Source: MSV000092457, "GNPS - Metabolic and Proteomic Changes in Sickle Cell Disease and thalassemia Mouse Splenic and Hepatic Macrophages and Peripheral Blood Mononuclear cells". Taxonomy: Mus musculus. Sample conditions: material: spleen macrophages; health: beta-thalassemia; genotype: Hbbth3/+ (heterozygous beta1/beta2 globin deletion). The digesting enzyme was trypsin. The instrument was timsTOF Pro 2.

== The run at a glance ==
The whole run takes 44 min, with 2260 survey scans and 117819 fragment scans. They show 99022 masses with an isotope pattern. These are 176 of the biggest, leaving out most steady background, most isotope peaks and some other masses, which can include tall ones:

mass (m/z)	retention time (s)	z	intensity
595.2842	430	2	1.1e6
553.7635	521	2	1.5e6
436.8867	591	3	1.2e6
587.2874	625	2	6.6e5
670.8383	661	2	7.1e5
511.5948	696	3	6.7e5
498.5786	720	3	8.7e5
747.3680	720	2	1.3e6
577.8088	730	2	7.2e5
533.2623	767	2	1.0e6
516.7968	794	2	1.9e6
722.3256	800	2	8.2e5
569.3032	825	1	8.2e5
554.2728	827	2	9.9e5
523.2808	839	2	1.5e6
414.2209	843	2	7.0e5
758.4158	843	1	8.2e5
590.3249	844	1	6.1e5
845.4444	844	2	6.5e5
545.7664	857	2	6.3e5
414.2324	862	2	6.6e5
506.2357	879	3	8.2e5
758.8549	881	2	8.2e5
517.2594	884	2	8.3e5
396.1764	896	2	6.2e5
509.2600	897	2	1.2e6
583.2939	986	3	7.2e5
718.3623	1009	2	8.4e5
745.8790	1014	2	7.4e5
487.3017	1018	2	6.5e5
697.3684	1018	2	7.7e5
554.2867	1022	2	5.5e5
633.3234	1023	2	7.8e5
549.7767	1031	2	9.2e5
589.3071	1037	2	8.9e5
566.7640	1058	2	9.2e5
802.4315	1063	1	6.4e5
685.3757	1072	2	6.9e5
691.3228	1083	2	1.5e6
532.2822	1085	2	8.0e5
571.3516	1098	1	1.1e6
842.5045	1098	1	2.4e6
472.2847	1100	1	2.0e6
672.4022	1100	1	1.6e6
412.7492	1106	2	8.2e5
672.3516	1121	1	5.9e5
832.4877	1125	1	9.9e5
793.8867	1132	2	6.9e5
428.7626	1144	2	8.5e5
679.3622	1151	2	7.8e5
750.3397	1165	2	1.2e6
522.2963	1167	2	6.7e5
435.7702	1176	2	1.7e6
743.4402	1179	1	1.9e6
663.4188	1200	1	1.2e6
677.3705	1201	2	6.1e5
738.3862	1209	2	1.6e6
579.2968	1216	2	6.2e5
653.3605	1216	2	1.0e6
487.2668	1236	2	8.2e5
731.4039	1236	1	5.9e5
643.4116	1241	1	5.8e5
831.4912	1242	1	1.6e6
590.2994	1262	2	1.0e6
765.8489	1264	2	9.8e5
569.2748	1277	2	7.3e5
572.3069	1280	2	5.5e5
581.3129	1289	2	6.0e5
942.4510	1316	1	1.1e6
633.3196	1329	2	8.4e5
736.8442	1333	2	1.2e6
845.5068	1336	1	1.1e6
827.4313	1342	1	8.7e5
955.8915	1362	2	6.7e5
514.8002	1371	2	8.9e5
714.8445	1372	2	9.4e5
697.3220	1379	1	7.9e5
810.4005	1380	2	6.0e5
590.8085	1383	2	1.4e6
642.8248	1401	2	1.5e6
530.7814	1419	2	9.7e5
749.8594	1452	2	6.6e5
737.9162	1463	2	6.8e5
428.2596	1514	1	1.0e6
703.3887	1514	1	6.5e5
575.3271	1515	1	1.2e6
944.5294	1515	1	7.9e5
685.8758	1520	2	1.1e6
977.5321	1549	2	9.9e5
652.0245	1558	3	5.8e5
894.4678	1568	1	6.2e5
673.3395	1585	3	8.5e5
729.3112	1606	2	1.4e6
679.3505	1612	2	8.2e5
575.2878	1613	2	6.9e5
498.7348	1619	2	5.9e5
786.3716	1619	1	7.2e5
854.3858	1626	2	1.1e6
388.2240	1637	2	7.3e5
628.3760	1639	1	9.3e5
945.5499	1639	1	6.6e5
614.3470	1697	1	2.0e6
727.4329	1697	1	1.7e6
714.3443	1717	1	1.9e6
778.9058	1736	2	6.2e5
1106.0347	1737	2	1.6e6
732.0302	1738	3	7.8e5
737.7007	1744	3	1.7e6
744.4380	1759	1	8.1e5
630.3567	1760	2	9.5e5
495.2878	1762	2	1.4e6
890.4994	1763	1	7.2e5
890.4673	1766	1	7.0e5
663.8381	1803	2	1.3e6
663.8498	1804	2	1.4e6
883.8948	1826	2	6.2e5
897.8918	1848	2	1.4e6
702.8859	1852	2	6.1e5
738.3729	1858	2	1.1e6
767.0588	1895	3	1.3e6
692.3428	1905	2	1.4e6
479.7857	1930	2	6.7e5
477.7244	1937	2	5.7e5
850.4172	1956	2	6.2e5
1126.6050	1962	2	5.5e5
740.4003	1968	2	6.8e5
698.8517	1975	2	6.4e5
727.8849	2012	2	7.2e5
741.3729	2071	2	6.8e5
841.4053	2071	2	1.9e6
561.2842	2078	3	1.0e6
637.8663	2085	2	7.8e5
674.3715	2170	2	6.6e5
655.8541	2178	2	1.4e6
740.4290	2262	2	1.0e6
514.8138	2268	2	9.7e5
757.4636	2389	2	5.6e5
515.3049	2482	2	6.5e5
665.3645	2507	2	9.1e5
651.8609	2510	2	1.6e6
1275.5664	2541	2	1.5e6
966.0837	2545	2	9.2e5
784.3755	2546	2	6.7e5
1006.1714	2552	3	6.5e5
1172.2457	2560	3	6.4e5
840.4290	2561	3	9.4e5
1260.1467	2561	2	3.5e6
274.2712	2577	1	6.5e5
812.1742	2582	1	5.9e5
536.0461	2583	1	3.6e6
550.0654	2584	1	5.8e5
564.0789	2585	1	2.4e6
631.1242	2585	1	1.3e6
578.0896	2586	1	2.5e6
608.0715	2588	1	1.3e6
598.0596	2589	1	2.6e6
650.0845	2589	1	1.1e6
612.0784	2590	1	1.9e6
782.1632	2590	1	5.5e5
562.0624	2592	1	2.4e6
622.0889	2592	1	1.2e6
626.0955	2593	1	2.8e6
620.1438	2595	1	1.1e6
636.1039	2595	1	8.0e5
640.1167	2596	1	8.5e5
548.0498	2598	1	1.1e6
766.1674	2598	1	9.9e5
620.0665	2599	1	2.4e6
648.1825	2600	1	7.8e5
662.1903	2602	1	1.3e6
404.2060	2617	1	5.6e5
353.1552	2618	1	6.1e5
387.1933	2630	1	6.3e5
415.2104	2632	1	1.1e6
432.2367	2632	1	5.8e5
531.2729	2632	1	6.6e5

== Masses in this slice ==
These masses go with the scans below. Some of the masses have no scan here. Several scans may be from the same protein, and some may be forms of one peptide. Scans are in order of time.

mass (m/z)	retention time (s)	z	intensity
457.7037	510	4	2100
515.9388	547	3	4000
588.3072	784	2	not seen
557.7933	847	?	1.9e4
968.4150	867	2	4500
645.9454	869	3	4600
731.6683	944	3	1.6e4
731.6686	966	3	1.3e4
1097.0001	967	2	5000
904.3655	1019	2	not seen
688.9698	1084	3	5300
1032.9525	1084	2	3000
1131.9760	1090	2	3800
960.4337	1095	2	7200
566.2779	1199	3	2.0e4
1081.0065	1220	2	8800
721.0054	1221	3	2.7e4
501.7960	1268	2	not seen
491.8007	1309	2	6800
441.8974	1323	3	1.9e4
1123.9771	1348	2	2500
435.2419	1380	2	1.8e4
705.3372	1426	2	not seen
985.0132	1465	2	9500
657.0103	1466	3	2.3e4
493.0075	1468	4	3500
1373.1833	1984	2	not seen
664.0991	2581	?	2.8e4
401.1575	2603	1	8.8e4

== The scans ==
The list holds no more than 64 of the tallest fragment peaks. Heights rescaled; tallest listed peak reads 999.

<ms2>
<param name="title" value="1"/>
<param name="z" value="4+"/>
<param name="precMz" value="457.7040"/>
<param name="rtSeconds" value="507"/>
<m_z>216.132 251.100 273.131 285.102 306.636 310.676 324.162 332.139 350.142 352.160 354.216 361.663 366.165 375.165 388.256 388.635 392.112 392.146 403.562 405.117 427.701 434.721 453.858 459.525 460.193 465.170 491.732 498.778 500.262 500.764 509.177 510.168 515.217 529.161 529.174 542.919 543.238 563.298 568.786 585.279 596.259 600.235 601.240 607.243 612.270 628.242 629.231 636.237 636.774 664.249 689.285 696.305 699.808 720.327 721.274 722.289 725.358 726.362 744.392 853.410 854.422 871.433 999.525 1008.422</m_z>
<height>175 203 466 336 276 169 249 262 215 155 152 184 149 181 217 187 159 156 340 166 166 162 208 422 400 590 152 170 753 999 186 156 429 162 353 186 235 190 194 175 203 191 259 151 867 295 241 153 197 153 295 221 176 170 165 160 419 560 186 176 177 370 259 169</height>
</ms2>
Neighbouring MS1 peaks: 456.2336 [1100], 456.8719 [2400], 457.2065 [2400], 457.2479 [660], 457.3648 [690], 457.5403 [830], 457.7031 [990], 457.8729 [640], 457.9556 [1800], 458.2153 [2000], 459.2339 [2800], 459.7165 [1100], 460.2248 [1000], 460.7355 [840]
Shortlist:
#1 HM[Oxidation]EDYHPDRQDIQK 90%
Protein: Rho guanine nucleotide exchange factor 7 (Arhgef7, Q9ES28)
Marked peaks:
- 285.102: b2+
- 388.256: y3+
- 465.170: b4-CH4SO+
- 500.262: y8++
- 529.174: b4+
- 568.786: y9++
- 999.525: y8+

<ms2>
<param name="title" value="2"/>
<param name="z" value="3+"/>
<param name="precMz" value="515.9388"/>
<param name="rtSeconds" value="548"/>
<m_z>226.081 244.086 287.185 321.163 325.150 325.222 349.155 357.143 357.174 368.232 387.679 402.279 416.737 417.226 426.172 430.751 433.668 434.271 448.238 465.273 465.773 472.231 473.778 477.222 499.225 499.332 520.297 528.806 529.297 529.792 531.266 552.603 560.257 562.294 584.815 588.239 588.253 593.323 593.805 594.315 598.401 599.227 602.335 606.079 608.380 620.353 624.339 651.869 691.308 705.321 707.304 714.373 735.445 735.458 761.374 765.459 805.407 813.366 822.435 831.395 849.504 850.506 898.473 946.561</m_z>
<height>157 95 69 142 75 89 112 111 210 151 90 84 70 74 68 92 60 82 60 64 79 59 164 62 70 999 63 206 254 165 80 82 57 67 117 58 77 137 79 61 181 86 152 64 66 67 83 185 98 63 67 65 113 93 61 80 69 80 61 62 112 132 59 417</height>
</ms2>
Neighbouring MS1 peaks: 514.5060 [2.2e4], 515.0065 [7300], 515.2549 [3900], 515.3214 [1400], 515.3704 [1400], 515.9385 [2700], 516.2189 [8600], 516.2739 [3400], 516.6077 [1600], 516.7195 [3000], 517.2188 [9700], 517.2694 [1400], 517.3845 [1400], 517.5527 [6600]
Shortlist:
#1 ENVEQPNHVPVKR 99%
Protein: Inactive phospholipase C-like protein 2 (Plcl2, Q8K394)
Marked peaks:
- 226.081: b2-H2O+
- 325.150: b3-H2O+
- 325.222: internal PVK
- 357.174: internal VEQ
- 368.232: y6++
- 402.279: y3+
- 416.737: y7-NH3++
- 465.273: y8-NH3++
- 473.778: y8++
- 499.332: y4+
- 529.297: y9-NH3++
- 593.323: y10-H2O++
- 598.401: y5+
- 602.335: y10++
- 651.869: y11++
- 735.458: y6+
- 849.504: y7+
- 946.561: y8+

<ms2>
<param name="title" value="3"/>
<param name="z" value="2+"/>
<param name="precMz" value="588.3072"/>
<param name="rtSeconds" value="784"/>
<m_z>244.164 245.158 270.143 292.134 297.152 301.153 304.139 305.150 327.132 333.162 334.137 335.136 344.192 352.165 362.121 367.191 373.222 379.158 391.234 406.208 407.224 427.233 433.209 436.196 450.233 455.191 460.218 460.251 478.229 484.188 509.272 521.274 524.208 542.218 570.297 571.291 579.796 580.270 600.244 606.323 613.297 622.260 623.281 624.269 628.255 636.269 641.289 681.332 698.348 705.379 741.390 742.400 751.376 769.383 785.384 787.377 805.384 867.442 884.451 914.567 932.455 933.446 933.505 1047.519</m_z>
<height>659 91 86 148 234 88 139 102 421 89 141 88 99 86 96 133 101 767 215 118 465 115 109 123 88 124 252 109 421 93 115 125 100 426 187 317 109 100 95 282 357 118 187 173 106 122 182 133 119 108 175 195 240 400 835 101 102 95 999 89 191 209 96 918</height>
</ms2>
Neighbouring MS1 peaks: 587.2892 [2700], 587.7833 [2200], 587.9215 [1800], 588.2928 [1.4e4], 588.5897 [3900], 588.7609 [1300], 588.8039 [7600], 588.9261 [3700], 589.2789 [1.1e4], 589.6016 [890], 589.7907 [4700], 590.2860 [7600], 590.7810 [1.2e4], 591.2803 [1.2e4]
Shortlist:
#1 KYVSQYYPK 99%
Protein: Heterochromatin protein 1-binding protein 3 (Hp1bp3, Q3TEA8)
Marked peaks:
- 244.164: y2+
- 327.132: internal YY
- 373.222: b3-H2O+
- 391.234: b3+
- 407.224: y3+
- 455.191: internal QYY
- 460.251: b4-H2O+
- 478.229: internal YVSQ
- 570.297: y4+
- 579.796: prec-NH3++
- 606.323: b5+
- 681.332: y5-NH3+
- 698.348: y5+
- 741.390: a6+
- 751.376: b6-H2O+
- 769.383: b6+
- 785.384: y6+
- 884.451: y7+
- 932.455: b7+
- 1047.519: y8+

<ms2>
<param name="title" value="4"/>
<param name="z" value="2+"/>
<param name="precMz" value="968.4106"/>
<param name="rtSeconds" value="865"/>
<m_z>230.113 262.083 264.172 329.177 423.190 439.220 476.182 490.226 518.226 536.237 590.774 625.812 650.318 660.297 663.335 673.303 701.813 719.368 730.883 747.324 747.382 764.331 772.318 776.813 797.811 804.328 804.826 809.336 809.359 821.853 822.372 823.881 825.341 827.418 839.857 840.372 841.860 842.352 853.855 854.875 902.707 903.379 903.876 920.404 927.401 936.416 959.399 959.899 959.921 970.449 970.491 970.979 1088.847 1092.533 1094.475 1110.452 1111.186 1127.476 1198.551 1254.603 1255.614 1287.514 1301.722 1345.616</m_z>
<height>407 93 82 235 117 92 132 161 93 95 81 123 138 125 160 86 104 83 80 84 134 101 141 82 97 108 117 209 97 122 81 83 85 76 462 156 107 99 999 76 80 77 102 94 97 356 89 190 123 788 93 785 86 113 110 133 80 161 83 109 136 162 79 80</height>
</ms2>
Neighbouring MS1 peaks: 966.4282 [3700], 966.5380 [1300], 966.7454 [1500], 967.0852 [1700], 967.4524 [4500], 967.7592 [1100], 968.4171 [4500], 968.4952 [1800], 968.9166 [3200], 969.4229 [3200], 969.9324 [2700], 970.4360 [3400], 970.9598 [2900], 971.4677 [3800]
Shortlist:
#1 KYEDIC[Carbamidomethyl]PSTHNM[Oxidation]DVPN 75%
Protein: Eukaryotic translation initiation factor 5A-1 (Eif5a, P63242) (or a close relative), if the peptide is right
Marked peaks:
- 230.113: y2+
- 264.172: a2+
- 329.177: y3+
- 476.182: internal NM[Oxidation]DV
- 518.226: b4-H2O+
- 536.237: b4+
- 673.303: b11++
- 804.328: b13++
- 804.826: b13++ M+1
- 809.359: b6+
- 842.352: y7+
- 853.855: b14++
- 936.416: prec-CH4SO++
- 959.399: prec-H2O++
- 959.899: prec-NH3++
- 1094.475: b9+
- 1110.452: y10-NH3+
- 1127.476: y10+
- 1287.514: y11+

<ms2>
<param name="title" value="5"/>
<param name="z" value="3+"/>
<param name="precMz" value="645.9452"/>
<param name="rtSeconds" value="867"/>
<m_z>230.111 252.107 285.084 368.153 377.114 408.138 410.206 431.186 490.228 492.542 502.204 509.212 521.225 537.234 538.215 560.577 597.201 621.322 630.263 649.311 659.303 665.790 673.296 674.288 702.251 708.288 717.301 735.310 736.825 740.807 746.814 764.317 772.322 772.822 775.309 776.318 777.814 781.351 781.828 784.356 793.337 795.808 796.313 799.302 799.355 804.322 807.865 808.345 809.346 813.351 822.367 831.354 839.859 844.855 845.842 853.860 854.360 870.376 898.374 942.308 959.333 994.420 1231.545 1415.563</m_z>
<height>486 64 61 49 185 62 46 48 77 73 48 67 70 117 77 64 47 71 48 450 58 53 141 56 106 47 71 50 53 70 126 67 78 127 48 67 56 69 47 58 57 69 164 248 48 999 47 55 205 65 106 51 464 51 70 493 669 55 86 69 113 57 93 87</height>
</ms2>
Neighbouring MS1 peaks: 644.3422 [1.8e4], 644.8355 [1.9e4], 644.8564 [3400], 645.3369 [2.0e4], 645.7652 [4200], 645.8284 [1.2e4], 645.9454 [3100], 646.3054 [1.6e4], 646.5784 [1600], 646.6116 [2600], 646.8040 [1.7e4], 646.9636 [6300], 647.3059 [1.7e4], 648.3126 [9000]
Shortlist:
#1 KYEDIC[Carbamidomethyl]PSTHNM[Oxidation]DVPN 85%
Protein: Eukaryotic translation initiation factor 5A-1 (Eif5a, P63242) (or a close relative)
Marked peaks:
- 230.111: y2+
- 377.114: internal NM[Oxidation]D
- 408.138: internal YED
- 521.225: internal YEDI
- 621.322: a5+
- 649.311: b5+
- 673.296: b11++
- 746.814: b12++
- 781.351: a6+
- 795.808: b13-NH3++
- 804.322: b13++
- 809.346: b6+
- 844.855: b14-H2O++
- 853.860: b14++
- 854.360: b14++ M+1
- 1231.545: b10+

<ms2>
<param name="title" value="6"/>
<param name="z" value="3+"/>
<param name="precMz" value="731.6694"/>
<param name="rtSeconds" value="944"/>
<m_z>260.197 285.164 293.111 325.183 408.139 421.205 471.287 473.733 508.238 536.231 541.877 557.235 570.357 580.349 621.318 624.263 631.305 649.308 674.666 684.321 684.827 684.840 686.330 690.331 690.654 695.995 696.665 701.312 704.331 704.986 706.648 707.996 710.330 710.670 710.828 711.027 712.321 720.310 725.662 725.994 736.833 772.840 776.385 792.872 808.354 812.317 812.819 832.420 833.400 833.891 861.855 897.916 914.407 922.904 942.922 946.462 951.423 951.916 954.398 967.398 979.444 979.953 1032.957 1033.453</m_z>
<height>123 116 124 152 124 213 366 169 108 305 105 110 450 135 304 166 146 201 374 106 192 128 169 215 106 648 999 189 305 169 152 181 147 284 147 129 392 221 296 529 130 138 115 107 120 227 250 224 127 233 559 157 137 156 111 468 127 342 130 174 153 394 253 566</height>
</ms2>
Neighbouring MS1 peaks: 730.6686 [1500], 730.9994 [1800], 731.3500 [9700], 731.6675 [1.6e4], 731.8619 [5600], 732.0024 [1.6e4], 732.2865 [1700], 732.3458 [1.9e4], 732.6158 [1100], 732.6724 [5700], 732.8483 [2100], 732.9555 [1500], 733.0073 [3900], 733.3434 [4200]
Shortlist:
#1 KYEDIC[Carbamidomethyl]P[Oxidation]STHNM[Oxidation]DVPNIK 50%
#2 KYEDIC[Carbamidomethyl]PSTH[Oxidation]NM[Oxidation]DVPNIK 20%
The fragments leave the site open.
Protein: Eukaryotic translation initiation factor 5A-1 (Eif5a, P63242) (or a close relative), if the peptide is right
Marked peaks (best match):
- 260.197: y2+
- 325.183: internal PNI
- 408.139: internal YED
- 421.205: b3+
- 471.287: y4+
- 473.733: y8++
- 508.238: a4+
- 536.231: b4+
- 570.357: y5+
- 621.318: a5+
- 624.263: b10++
- 631.305: b5-H2O+
- 649.308: b5+
- 684.321: y12-NH3++
- 710.330: prec-CH4SO+++
- 710.670: prec-CH4SO+++ M+1
- 725.662: prec-H2O+++
- 725.994: prec-NH3+++
- 772.840: y13++
- 812.317: b13++
- 812.819: b13++ M+1
- 832.420: y7+
- 861.855: b14++
- 946.462: y8+
- 951.423: y16++
- 967.398: b16++
- 1032.957: y17++
- 1033.453: y17++ M+1

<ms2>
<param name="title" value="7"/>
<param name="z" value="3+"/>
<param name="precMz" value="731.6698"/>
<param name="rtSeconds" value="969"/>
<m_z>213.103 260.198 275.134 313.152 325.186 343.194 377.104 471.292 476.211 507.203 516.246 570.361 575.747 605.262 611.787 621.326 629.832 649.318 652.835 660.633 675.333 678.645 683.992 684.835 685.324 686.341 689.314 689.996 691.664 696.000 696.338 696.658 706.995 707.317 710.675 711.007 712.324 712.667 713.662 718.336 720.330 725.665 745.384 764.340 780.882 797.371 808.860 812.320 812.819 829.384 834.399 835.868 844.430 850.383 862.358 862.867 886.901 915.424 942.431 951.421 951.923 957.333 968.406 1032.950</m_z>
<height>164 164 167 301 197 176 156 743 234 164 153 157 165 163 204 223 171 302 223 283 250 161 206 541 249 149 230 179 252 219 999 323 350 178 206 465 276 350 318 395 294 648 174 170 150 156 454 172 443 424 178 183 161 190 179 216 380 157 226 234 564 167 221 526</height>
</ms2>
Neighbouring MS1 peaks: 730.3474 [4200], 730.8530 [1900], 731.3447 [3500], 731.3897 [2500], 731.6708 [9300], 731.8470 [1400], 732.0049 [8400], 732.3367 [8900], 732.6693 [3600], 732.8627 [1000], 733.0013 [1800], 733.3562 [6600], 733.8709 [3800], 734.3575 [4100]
Shortlist:
#1 KYEDIC[Carbamidomethyl]PSTHNM[Dioxidation]DVPNIK 85%
Protein: Eukaryotic translation initiation factor 5A-1 (Eif5a, P63242) (or a close relative)
Marked peaks:
- 260.198: y2+
- 325.186: internal PNI
- 343.194: y6++
- 471.292: y4+
- 570.361: y5+
- 621.326: a5+
- 649.318: b5+
- 725.665: prec-H2O+++
- 764.340: y13-NH3++
- 812.320: b13++
- 829.384: y14++
- 886.901: y15++
- 951.421: y16++
- 1032.950: y17++

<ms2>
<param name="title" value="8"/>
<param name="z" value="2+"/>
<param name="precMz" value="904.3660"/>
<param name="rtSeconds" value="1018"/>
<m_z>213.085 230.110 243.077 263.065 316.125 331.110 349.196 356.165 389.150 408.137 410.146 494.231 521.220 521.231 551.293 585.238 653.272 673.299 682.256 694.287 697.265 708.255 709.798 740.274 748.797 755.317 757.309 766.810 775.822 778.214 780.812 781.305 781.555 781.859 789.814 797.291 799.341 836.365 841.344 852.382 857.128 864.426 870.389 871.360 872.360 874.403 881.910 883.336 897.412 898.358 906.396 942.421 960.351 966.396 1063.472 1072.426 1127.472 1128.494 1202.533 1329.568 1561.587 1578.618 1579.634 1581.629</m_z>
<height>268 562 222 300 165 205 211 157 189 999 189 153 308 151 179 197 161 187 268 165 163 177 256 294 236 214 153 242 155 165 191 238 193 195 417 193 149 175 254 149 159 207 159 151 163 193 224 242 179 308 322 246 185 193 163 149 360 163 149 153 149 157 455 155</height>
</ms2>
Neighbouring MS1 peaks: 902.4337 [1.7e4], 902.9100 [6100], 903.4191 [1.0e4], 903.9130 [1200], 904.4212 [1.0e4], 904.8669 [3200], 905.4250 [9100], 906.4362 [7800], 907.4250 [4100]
Relative to scan 5, this peptide measures about 128.10 Da lighter. Shared peaks include scan 5's y2+. Shifted by that mass, divided by the ion's charge: scan 5's b5+ to 521.220 (b4+ here), b13++ to 740.274 (b12++ here), b14++ to 789.814 (b13++ here).
Shortlist:
#1 YEDIC[Carbamidomethyl]PSTHNM[Oxidation]DVPN 65%
Protein: Eukaryotic translation initiation factor 5A-1 (Eif5a, P63242) (or a close relative), if the peptide is right
Marked peaks:
- 213.085: y2-NH3+
- 230.110: y2+
- 408.137: b3+
- 521.220: b4+
- 740.274: b12++
- 780.812: b13-H2O++
- 781.305: b13-NH3++
- 789.814: b13++
- 872.360: prec-CH4SO++
- 966.396: b8+
- 1063.472: y10-CH4SO+
- 1127.472: y10+
- 1561.587: b13-NH3+
- 1578.618: b13+

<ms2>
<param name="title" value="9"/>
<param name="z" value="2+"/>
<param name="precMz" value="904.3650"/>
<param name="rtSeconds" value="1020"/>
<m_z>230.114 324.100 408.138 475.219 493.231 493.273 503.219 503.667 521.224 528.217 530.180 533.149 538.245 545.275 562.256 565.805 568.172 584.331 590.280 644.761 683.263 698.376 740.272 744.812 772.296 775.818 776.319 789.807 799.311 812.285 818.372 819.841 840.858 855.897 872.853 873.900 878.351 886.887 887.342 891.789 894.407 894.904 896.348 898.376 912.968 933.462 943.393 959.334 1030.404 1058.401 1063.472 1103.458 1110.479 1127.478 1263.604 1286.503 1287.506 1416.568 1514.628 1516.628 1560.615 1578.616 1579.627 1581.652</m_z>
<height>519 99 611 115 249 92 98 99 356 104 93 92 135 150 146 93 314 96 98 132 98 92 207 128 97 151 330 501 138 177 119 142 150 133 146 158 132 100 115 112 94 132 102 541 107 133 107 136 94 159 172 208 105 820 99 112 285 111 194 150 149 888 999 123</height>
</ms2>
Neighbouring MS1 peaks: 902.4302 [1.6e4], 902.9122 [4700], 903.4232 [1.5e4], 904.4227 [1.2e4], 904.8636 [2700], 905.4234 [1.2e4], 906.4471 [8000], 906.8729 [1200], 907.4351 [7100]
Compared with scan 5, the neutral mass is about 128.10 Da lighter. Recurring here: that scan's y2+. Moved by the same mass, divided by the ion's charge: that scan's b5+ to 521.224 (b4+ here), b13++ to 740.272 (b12++ here), b14++ to 789.807 (b13++ here).
Shortlist:
#1 YEDIC[Carbamidomethyl]PSTHNM[Oxidation]DVPN 98%
Protein: Eukaryotic translation initiation factor 5A-1 (Eif5a, P63242) (or a close relative)
Marked peaks:
- 230.114: y2+
- 408.138: b3+
- 493.231: a4+
- 503.219: b4-H2O+
- 521.224: b4+
- 740.272: b12++
- 789.807: b13++
- 943.393: y8+
- 1063.472: y10-CH4SO+
- 1127.478: y10+
- 1287.506: y11+
- 1514.628: b13-CH4SO+
- 1560.615: b13-H2O+
- 1578.616: b13+
- 1579.627: b13+ M+1

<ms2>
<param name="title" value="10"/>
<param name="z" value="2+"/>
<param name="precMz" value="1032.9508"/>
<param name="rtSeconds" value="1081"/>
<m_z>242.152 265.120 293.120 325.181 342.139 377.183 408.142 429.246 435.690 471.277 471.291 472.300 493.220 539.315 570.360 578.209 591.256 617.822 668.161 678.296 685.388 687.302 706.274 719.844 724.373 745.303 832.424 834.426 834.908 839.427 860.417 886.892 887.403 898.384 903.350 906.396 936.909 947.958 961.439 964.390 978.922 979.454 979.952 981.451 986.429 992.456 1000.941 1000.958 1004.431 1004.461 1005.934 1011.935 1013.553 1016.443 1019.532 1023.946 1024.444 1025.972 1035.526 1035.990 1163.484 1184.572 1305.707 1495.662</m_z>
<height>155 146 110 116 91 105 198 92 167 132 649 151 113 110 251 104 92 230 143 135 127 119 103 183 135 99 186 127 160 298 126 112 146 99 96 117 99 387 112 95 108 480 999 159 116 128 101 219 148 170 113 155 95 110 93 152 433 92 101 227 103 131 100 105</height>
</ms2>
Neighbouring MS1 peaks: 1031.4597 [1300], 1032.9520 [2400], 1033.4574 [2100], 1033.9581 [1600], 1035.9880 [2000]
Compared with scan 7, the neutral mass is about 128.10 Da lighter. Shared peaks include scan 7's y4+, y5+ and y15++.
Shortlist:
#1 YEDIC[Carbamidomethyl]P[Oxidation]STHNM[Oxidation]DVPNIK 70%
Protein: Eukaryotic translation initiation factor 5A-1 (Eif5a, P63242) (or a close relative), if the peptide is right
Marked peaks:
- 265.120: a2+
- 408.142: b3+
- 471.291: y4+
- 570.360: y5+
- 685.388: y6+
- 832.424: y7+
- 886.892: y15++
- 903.350: b15++
- 1000.958: prec-CH4SO++
- 1019.532: y9-CH4SO+
- 1023.946: prec-H2O++
- 1024.444: prec-NH3++
- 1184.572: y10+

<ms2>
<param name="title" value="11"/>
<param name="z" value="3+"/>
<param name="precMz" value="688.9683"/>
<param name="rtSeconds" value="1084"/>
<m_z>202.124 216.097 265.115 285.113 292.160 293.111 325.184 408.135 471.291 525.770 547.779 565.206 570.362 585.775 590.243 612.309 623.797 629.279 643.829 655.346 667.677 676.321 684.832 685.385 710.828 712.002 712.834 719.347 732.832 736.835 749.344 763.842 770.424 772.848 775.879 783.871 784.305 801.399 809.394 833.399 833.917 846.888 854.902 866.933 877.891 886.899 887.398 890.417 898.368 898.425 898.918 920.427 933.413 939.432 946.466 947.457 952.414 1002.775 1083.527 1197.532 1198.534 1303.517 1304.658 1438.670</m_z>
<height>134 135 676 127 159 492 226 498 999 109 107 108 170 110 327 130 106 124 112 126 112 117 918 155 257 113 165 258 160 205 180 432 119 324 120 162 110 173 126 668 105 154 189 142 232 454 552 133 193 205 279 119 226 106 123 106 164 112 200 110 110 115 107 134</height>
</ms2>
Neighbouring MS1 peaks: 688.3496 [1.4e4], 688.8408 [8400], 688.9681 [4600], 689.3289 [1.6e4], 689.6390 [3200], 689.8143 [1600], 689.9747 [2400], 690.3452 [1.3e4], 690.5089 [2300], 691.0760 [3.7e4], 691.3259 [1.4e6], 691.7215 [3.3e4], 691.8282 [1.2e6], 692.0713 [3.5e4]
Compared with scan 7, this peptide measures about 128.10 Da lighter. Shared peaks include that scan's y4+, y5+ and y15++.
Shortlist:
#1 YEDIC[Carbamidomethyl]P[Oxidation]STHNM[Oxidation]DVPNIK 60%
Protein: Eukaryotic translation initiation factor 5A-1 (Eif5a, P63242) (or a close relative), if the peptide is right
Marked peaks:
- 265.115: a2+
- 293.111: b2+
- 325.184: internal PNI
- 408.135: b3+
- 471.291: y4+
- 570.362: y5+
- 685.385: y6+
- 763.842: y13-H2O++
- 772.848: y13++
- 854.902: y15-CH4SO++
- 877.891: y15-H2O++
- 886.899: y15++
- 887.398: y15++ M+1
- 946.466: y8+
- 1083.527: y9+

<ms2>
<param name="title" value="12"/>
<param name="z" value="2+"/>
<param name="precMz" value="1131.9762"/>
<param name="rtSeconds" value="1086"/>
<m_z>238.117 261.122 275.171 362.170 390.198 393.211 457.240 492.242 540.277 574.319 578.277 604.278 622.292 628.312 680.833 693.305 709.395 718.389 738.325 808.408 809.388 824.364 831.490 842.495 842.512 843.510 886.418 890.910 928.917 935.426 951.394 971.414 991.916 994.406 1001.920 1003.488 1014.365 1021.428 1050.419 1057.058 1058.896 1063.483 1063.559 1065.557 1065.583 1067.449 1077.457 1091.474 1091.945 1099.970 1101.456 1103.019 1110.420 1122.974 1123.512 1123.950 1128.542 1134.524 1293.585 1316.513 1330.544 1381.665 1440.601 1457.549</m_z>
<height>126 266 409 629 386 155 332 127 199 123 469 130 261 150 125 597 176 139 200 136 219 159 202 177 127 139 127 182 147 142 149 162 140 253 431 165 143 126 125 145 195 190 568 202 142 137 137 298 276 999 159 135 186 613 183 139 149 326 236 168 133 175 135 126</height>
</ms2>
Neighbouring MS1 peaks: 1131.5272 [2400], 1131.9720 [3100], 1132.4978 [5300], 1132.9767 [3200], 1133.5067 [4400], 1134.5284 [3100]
Shortlist:
#1 LMTIM[Dioxidation]DSM[Oxidation]NDQELDSTDGAK 35%
Protein: Signal recognition particle subunit SRP54 (Srp54, P14576), if the peptide is right
Marked peaks:
- 275.171: y3+
- 390.198: y4+
- 578.277: y6+
- 604.278: b5-H2O+
- 622.292: b5+
- 693.305: y7+
- 935.426: y9+
- 1021.428: b9-CH4SO+
- 1063.483: y10+
- 1099.970: prec-CH4SO++
- 1122.974: prec-H2O++
- 1457.549: b12+

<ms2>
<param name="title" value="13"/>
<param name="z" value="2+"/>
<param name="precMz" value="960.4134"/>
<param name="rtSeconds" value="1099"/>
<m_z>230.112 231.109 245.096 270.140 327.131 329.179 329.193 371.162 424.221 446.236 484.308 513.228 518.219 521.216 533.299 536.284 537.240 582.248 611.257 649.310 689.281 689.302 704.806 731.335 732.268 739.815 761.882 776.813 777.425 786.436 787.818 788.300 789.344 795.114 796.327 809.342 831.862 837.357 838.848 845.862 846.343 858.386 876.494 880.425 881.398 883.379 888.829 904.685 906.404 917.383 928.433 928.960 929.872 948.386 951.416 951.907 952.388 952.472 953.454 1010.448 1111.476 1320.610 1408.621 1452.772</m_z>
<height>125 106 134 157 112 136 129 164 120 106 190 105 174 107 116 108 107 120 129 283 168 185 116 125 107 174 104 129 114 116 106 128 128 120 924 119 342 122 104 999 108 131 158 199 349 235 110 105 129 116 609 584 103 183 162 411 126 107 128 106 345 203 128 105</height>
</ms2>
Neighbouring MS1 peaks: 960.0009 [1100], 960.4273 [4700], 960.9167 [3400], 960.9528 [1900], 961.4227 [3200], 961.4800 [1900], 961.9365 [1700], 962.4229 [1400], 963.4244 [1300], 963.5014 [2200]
Shortlist:
#1 KYEDIC[Carbamidomethyl]PSTHNMDVPN 40%
Protein: Eukaryotic translation initiation factor 5A-1 (Eif5a, P63242) (or a close relative), if the peptide is right
Marked peaks:
- 230.112: y2+
- 329.179: y3+
- 518.219: b4-H2O+
- 537.240: internal PSTHN
- 649.310: b5+
- 689.302: y6+
- 787.818: b13-NH3++
- 796.327: b13++
- 809.342: b6+
- 837.357: b14-NH3++
- 845.862: b14++
- 906.404: b7+
- 951.416: prec-H2O++
- 951.907: prec-NH3++
- 1111.476: y10+

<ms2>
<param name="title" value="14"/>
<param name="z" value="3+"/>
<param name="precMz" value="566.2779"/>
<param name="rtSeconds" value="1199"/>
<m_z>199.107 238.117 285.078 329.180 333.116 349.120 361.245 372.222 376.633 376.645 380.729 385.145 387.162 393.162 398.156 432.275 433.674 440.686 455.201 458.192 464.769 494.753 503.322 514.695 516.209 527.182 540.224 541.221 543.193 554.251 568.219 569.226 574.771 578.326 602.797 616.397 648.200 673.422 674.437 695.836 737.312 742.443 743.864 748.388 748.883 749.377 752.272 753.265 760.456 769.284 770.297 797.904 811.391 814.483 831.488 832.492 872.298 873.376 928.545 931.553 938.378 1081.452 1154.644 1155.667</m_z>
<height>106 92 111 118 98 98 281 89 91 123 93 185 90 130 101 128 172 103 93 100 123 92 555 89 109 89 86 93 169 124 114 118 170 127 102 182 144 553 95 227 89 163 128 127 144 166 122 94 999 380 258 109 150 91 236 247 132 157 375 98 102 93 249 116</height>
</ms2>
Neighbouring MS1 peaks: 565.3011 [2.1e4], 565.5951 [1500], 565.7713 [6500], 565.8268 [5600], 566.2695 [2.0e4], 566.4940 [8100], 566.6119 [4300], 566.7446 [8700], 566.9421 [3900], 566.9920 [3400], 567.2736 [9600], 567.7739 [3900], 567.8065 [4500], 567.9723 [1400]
Shortlist:
#1 SNM[Oxidation]GHPEPASGLAALTK 99%
Protein: Fatty acid synthase (Fasn, P19096)
Marked peaks:
- 329.180: internal ASGL
- 349.120: b3+
- 361.245: y3+
- 372.222: y8-NH3++
- 376.633: b7-NH3++
- 380.729: y8++
- 385.145: b7++
- 432.275: y4+
- 433.674: b8++
- 464.769: y10++
- 503.322: y5+
- 541.221: b11++
- 543.193: b5+
- 616.397: y6+
- 673.422: y7+
- 742.443: y8-H2O+
- 748.388: y15++
- 748.883: y15++ M+1
- 752.272: b7-NH3+
- 760.456: y8+
- 769.284: b7+
- 831.488: y9+
- 832.492: y9+ M+1
- 873.376: b9-CH4SO+
- 928.545: y10+
- 1081.452: b11+
- 1154.644: y12+

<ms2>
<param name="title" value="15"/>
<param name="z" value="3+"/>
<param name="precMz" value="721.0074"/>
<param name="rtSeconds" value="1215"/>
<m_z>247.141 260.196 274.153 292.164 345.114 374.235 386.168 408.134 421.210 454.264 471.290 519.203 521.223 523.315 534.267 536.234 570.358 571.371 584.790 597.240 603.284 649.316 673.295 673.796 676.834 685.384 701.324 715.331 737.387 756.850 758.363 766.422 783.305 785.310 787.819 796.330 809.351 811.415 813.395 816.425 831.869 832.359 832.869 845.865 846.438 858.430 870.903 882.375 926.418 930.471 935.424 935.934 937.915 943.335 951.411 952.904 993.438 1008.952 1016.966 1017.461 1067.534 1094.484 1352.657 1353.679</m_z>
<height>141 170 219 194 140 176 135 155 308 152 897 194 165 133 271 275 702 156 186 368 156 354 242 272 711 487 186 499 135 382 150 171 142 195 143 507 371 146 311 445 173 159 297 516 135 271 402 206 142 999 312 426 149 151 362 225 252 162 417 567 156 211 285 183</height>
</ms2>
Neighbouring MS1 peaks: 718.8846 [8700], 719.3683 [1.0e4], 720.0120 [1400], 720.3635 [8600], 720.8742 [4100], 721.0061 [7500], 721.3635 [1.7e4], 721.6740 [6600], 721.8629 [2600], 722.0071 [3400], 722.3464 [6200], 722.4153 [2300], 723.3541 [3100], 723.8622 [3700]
Against scan 7, this peptide measures about 31.99 Da lighter. Shared peaks include that scan's b5+, y2+, y4+ and y5+. Moved by the same mass, divided by the ion's charge: scan 7's b13++ to 796.330, y14++ to 813.395, y15++ to 870.903, y16++ to 935.424, y17++ to 1016.966.
Shortlist:
#1 KYEDIC[Carbamidomethyl]PSTHNMDVPNIK 99%
Protein: Eukaryotic translation initiation factor 5A-1 (Eif5a, P63242) (or a close relative)
Marked peaks:
- 260.196: y2+
- 274.153: b2-H2O+
- 292.164: b2+
- 374.235: y3+
- 421.210: b3+
- 454.264: y4-NH3+
- 471.290: y4+
- 519.203: b4-NH3+
- 521.223: internal YEDI
- 534.267: y9++
- 536.234: b4+
- 570.358: y5+
- 584.790: y10++
- 649.316: b5+
- 673.295: b11++
- 673.796: b11++ M+1
- 676.834: y12++
- 685.384: y6+
- 715.331: prec-NH3+++
- 756.850: y13++
- 787.819: b13-NH3++
- 796.330: b13++
- 809.351: b6+
- 813.395: y14++
- 816.425: y7+
- 845.865: b14++
- 870.903: y15++
- 926.418: y16-H2O++
- 930.471: y8+
- 935.424: y16++
- 935.934: y16++ M+1
- 951.411: b16++
- 993.438: b8+
- 1016.966: y17++
- 1017.461: y17++ M+1
- 1067.534: y9+
- 1094.484: b9+
- 1352.657: y12+

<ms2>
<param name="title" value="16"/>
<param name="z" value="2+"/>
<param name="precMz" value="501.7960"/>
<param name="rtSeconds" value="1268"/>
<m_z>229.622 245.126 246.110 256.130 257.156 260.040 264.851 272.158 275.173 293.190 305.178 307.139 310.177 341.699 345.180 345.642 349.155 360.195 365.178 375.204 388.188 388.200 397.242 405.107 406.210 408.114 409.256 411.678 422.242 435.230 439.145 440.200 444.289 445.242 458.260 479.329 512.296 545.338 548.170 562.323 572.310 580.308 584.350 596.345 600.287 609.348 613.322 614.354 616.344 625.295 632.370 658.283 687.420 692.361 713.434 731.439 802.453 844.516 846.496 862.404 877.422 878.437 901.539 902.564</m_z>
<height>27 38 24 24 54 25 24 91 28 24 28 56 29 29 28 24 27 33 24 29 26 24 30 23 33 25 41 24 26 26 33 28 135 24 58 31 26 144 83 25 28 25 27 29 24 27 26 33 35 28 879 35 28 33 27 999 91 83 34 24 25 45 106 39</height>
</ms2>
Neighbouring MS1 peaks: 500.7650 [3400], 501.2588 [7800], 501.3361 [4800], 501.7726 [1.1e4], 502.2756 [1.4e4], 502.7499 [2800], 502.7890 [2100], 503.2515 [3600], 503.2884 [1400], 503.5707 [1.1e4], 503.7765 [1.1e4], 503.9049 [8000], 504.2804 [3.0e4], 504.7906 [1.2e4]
Shortlist:
#1 TGIVSTGLVR 99%
Protein: H-2 class II histocompatibility antigen, E-B beta chain (H2-Eb1, P04230) (or a close relative)
Marked peaks:
- 257.156: y2-NH3+
- 272.158: b3+
- 444.289: y4+
- 458.260: b5+
- 545.338: y5+
- 614.354: y6-H2O+
- 632.370: y6+
- 713.434: y7-H2O+
- 731.439: y7+
- 844.516: y8+
- 901.539: y9+

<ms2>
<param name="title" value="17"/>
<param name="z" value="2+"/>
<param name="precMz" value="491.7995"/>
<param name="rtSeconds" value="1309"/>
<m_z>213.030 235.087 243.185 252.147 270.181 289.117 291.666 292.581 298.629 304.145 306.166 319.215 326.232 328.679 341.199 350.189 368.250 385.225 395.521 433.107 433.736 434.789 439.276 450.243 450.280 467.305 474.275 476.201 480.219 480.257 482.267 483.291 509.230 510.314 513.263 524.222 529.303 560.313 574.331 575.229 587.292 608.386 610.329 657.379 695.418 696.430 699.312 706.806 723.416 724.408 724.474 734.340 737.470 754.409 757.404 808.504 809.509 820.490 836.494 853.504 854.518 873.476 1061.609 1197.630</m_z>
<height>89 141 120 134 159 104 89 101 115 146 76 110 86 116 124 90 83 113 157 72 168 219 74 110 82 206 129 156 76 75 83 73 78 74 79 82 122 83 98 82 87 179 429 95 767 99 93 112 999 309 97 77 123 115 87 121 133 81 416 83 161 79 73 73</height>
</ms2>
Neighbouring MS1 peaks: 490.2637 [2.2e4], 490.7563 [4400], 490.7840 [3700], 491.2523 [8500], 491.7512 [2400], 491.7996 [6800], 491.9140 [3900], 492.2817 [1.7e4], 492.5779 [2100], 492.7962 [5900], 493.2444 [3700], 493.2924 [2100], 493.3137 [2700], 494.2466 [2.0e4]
Shortlist:
#1 DIRPQLLK 95%
Protein: Heterochromatin protein 1-binding protein 3 (Hp1bp3, Q3TEA8)
Marked peaks:
- 385.225: b3+
- 482.267: b4+
- 483.291: prec-NH3++
- 610.329: b5+
- 695.418: a6+
- 723.416: b6+
- 737.470: y6-NH3+
- 808.504: a7+
- 836.494: b7+

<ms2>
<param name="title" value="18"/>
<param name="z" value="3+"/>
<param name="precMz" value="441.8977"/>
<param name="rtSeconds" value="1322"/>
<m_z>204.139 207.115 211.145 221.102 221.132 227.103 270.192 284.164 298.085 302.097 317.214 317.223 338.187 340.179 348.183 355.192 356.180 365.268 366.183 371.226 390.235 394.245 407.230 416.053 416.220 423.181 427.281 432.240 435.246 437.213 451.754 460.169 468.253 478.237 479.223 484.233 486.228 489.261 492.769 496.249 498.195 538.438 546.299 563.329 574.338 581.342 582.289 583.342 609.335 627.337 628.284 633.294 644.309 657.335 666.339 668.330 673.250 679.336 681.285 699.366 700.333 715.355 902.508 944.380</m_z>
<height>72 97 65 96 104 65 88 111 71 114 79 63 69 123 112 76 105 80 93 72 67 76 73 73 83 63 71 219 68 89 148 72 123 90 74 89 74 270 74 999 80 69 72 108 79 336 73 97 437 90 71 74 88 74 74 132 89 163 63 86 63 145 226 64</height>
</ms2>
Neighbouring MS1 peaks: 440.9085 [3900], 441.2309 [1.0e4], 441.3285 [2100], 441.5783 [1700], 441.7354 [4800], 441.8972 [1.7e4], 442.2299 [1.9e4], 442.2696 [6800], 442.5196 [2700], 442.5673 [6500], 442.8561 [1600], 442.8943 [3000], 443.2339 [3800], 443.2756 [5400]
Shortlist:
#1 [Glu->pyro-Glu]-EDLRLPEGDLGK 70%
Protein: Eukaryotic translation initiation factor 5A-1 (Eif5a, P63242), if the peptide is right
Marked peaks:
- 302.097: internal EGD
- 317.214: y3+
- 432.240: y4+
- 468.253: a4+
- 478.237: b4-H2O+
- 479.223: b4-NH3+
- 489.261: y5+
- 492.769: y9++
- 496.249: b4+
- 609.335: b5+
- 715.355: y7+

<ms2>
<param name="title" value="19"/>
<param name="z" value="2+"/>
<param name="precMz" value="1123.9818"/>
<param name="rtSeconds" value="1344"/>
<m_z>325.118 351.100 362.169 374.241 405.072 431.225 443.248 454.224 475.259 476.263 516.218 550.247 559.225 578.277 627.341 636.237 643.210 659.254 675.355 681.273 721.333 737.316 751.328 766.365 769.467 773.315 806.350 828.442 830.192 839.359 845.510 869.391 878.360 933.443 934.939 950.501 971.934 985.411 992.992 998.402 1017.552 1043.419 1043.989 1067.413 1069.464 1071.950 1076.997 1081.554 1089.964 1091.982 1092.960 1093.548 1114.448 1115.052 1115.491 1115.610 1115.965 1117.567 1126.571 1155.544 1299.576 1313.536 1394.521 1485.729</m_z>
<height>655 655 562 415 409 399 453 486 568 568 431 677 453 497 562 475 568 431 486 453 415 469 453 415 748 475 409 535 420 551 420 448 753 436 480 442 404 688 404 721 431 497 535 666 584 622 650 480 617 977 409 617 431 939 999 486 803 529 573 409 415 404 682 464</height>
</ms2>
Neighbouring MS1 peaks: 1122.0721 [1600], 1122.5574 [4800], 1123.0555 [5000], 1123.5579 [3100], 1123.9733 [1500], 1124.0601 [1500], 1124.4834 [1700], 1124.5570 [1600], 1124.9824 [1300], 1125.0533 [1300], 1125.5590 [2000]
Shortlist:
#1 LM[Oxidation]TIM[Oxidation]DSMNDQELDSTDGAK 35%
#2 LM[Oxidation]TIMDSM[Oxidation]NDQELDSTDGAK 35%
#3 LMTIM[Oxidation]DSM[Oxidation]NDQELDSTDGAK 15%
The fragments leave the site open.
Protein: Signal recognition particle subunit SRP54 (Srp54, P14576)
Marked peaks (best match):
- 362.169: b3+
- 475.259: b4+
- 578.277: y6+
- 737.316: b6+
- 806.350: b7-H2O+
- 985.411: y18-NH3++
- 1067.413: y19++

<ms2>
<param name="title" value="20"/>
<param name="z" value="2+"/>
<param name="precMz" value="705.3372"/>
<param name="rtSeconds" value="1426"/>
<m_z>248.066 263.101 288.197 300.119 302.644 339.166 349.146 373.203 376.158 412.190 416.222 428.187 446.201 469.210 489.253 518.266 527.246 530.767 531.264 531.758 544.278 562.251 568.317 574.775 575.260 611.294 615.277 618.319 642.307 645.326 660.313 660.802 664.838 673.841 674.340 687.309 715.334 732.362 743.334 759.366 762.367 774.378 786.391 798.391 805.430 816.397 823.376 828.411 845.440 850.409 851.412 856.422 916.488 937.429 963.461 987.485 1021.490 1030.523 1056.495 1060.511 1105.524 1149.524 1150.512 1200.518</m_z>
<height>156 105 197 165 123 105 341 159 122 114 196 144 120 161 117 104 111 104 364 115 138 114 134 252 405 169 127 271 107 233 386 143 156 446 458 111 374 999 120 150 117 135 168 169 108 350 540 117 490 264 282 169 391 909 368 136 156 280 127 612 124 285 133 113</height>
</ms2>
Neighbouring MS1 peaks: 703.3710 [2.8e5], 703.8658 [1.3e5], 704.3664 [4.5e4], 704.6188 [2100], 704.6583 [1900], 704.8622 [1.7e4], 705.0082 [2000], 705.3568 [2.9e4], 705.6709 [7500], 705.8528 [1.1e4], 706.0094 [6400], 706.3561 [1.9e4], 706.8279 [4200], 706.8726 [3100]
Shortlist: no peptide assigned
Seems to contain ions of: RM[Oxidation]QEVYNFNAINNSEIR [z=3] - y5+ 618.319, b5+ 660.313, y6+ 732.362, b6+ 823.376, y8+ 916.488, y9+ 1030.523

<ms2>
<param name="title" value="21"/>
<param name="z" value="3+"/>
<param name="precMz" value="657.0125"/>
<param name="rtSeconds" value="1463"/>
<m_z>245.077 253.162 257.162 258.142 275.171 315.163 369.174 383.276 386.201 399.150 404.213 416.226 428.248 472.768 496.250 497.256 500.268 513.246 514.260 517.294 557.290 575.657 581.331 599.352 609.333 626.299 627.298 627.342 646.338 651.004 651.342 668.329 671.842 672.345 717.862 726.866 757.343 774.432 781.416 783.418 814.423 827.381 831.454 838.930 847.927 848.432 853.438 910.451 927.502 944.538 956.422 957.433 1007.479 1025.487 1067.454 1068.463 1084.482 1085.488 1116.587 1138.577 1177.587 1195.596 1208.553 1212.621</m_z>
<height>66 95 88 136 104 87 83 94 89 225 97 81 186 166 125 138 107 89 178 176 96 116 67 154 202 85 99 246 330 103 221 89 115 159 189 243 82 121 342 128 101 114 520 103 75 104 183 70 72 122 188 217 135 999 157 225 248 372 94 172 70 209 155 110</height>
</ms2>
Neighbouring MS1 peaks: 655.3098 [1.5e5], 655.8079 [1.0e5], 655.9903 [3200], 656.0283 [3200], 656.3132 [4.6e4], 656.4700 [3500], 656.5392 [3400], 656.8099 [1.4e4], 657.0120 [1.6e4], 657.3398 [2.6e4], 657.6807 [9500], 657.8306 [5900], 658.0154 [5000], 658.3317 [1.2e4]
Shortlist:
#1 EDLRLPEGDLGKEIEQK 99%
Protein: Eukaryotic translation initiation factor 5A-1 (Eif5a, P63242)
Marked peaks:
- 245.077: b2+
- 257.162: y2-H2O+
- 258.142: y2-NH3+
- 275.171: y2+
- 315.163: y5-NH3++
- 383.276: internal LRL
- 386.201: y3-H2O+
- 399.150: internal PEGD
- 404.213: y3+
- 416.226: y7++
- 428.248: internal LGKE
- 472.768: y8++
- 496.250: b4-H2O+
- 500.268: y4-NH3+
- 513.246: b9++
- 514.260: b4+
- 517.294: y4+
- 575.657: y15+++
- 599.352: a5+
- 609.333: b5-H2O+
- 627.342: b5+
- 646.338: y5+
- 651.004: prec-H2O+++
- 651.342: prec-NH3+++
- 671.842: y12++
- 672.345: y12++ M+1
- 717.862: b13-H2O++
- 726.866: b13++
- 774.432: y6+
- 783.418: b14++
- 814.423: y7-NH3+
- 831.454: y7+
- 838.930: b15-H2O++
- 847.927: b15++
- 848.432: b15++ M+1
- 853.438: b7+
- 910.451: b8+
- 927.502: y8-NH3+
- 944.538: y8+
- 1007.479: b9-H2O+
- 1025.487: b9+
- 1116.587: y10+
- 1138.577: b10+
- 1177.587: b11-H2O+
- 1195.596: b11+

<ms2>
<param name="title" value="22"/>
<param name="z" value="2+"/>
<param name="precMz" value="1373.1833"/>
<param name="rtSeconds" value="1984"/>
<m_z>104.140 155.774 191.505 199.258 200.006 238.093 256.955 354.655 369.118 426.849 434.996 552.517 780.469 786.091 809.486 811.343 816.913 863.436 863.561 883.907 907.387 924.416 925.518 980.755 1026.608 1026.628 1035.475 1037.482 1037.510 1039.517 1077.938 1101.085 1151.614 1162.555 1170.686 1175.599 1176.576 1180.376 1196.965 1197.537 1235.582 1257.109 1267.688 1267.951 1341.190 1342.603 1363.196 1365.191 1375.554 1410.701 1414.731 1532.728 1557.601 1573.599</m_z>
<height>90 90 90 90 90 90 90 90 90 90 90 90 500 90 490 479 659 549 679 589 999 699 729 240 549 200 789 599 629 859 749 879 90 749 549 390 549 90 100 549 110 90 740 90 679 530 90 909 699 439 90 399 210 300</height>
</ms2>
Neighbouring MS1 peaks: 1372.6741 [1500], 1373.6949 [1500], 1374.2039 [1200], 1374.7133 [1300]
Shortlist:
#1 TEFTQGM[Oxidation]ILPTVNGESVDPVGQPALK isolated at M+1 45%
#2 TEFTQGM[Oxidation]ILPTVN[Deamidated]GESVDPVGQPALK 15%
The 1 Da shift has two readings: isotope or deamidation.
Protein: Activator of 90 kDa heat shock protein ATPase homolog 1 (Ahsa1, Q8BK64), if the peptide is right
Marked peaks (best match):
- 809.486: y8+
- 811.343: b7+
- 907.387: b8-NH3+
- 924.416: b8+
- 1037.510: b9+
- 1175.599: y23-NH3++
- 1235.582: b11+
- 1410.701: y14+

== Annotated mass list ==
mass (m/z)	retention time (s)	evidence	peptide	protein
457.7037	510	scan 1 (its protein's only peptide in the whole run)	HM[Oxidation]EDYHPDRQDIQK	Arhgef7 (rests on one peptide)
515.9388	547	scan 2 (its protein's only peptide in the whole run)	ENVEQPNHVPVKR	Plcl2 (rests on one peptide)
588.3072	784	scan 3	KYVSQYYPK	Hp1bp3
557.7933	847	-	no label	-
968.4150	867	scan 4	KYEDIC[Carbamidomethyl]PSTHNM[Oxidation]DVPN (uncertain)	Eif5a (or a close relative), if the peptide is right
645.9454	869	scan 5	KYEDIC[Carbamidomethyl]PSTHNM[Oxidation]DVPN	Eif5a (or a close relative)
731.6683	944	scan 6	KYEDIC[Carbamidomethyl]P[Oxidation]STHNM[Oxidation]DVPNIK (uncertain)	Eif5a (or a close relative), if the peptide is right
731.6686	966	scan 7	KYEDIC[Carbamidomethyl]PSTHNM[Dioxidation]DVPNIK	Eif5a (or a close relative)
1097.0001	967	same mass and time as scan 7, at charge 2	KYEDIC[Carbamidomethyl]PSTHNM[Dioxidation]DVPNIK	Eif5a (or a close relative)
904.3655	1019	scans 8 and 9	YEDIC[Carbamidomethyl]PSTHNM[Oxidation]DVPN	Eif5a (or a close relative)
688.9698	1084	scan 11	YEDIC[Carbamidomethyl]P[Oxidation]STHNM[Oxidation]DVPNIK (uncertain)	Eif5a (or a close relative), if the peptide is right
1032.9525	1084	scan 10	YEDIC[Carbamidomethyl]P[Oxidation]STHNM[Oxidation]DVPNIK (uncertain)	Eif5a (or a close relative), if the peptide is right
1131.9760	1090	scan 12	LMTIM[Dioxidation]DSM[Oxidation]NDQELDSTDGAK (only a guess)	Srp54, if the peptide is right
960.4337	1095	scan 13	KYEDIC[Carbamidomethyl]PSTHNMDVPN (only a guess)	Eif5a (or a close relative), if the peptide is right
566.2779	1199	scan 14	SNM[Oxidation]GHPEPASGLAALTK	Fasn
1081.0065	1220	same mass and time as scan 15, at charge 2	KYEDIC[Carbamidomethyl]PSTHNMDVPNIK	Eif5a (or a close relative)
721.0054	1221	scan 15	KYEDIC[Carbamidomethyl]PSTHNMDVPNIK	Eif5a (or a close relative)
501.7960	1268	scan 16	TGIVSTGLVR	H2-Eb1 (or a close relative)
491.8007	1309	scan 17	DIRPQLLK	Hp1bp3
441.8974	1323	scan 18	[Glu->pyro-Glu]-EDLRLPEGDLGK (uncertain)	Eif5a, if the peptide is right
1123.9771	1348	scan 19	LM[Oxidation]TIM[Oxidation]DSMNDQELDSTDGAK (site uncertain)	Srp54
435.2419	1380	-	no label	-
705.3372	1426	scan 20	no label	-
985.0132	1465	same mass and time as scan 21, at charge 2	EDLRLPEGDLGKEIEQK	Eif5a
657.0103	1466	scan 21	EDLRLPEGDLGKEIEQK	Eif5a
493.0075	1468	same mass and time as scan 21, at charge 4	EDLRLPEGDLGKEIEQK	Eif5a
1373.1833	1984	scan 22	TEFTQGM[Oxidation]ILPTVNGESVDPVGQPALK isolated at M+1 (only a guess)	Ahsa1, if the peptide is right
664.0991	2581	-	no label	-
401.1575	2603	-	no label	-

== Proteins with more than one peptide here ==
- Scans 3 and 17: 2 peptides of Heterochromatin protein 1-binding protein 3 (Hp1bp3, Q3TEA8). These scans cover residues 283-291 and 295-302 of its 554 residues.
- Scans 5, 7, 9, 15 and 21: 4 peptides of Eukaryotic translation initiation factor 5A-1 (Eif5a, P63242). These scans cover residues 68-85 and 110-126 of its 154 residues. 3 of the peptides could also come from a close relative. Scans 4, 6, 8, 10, 11, 13 and 18 may belong here too.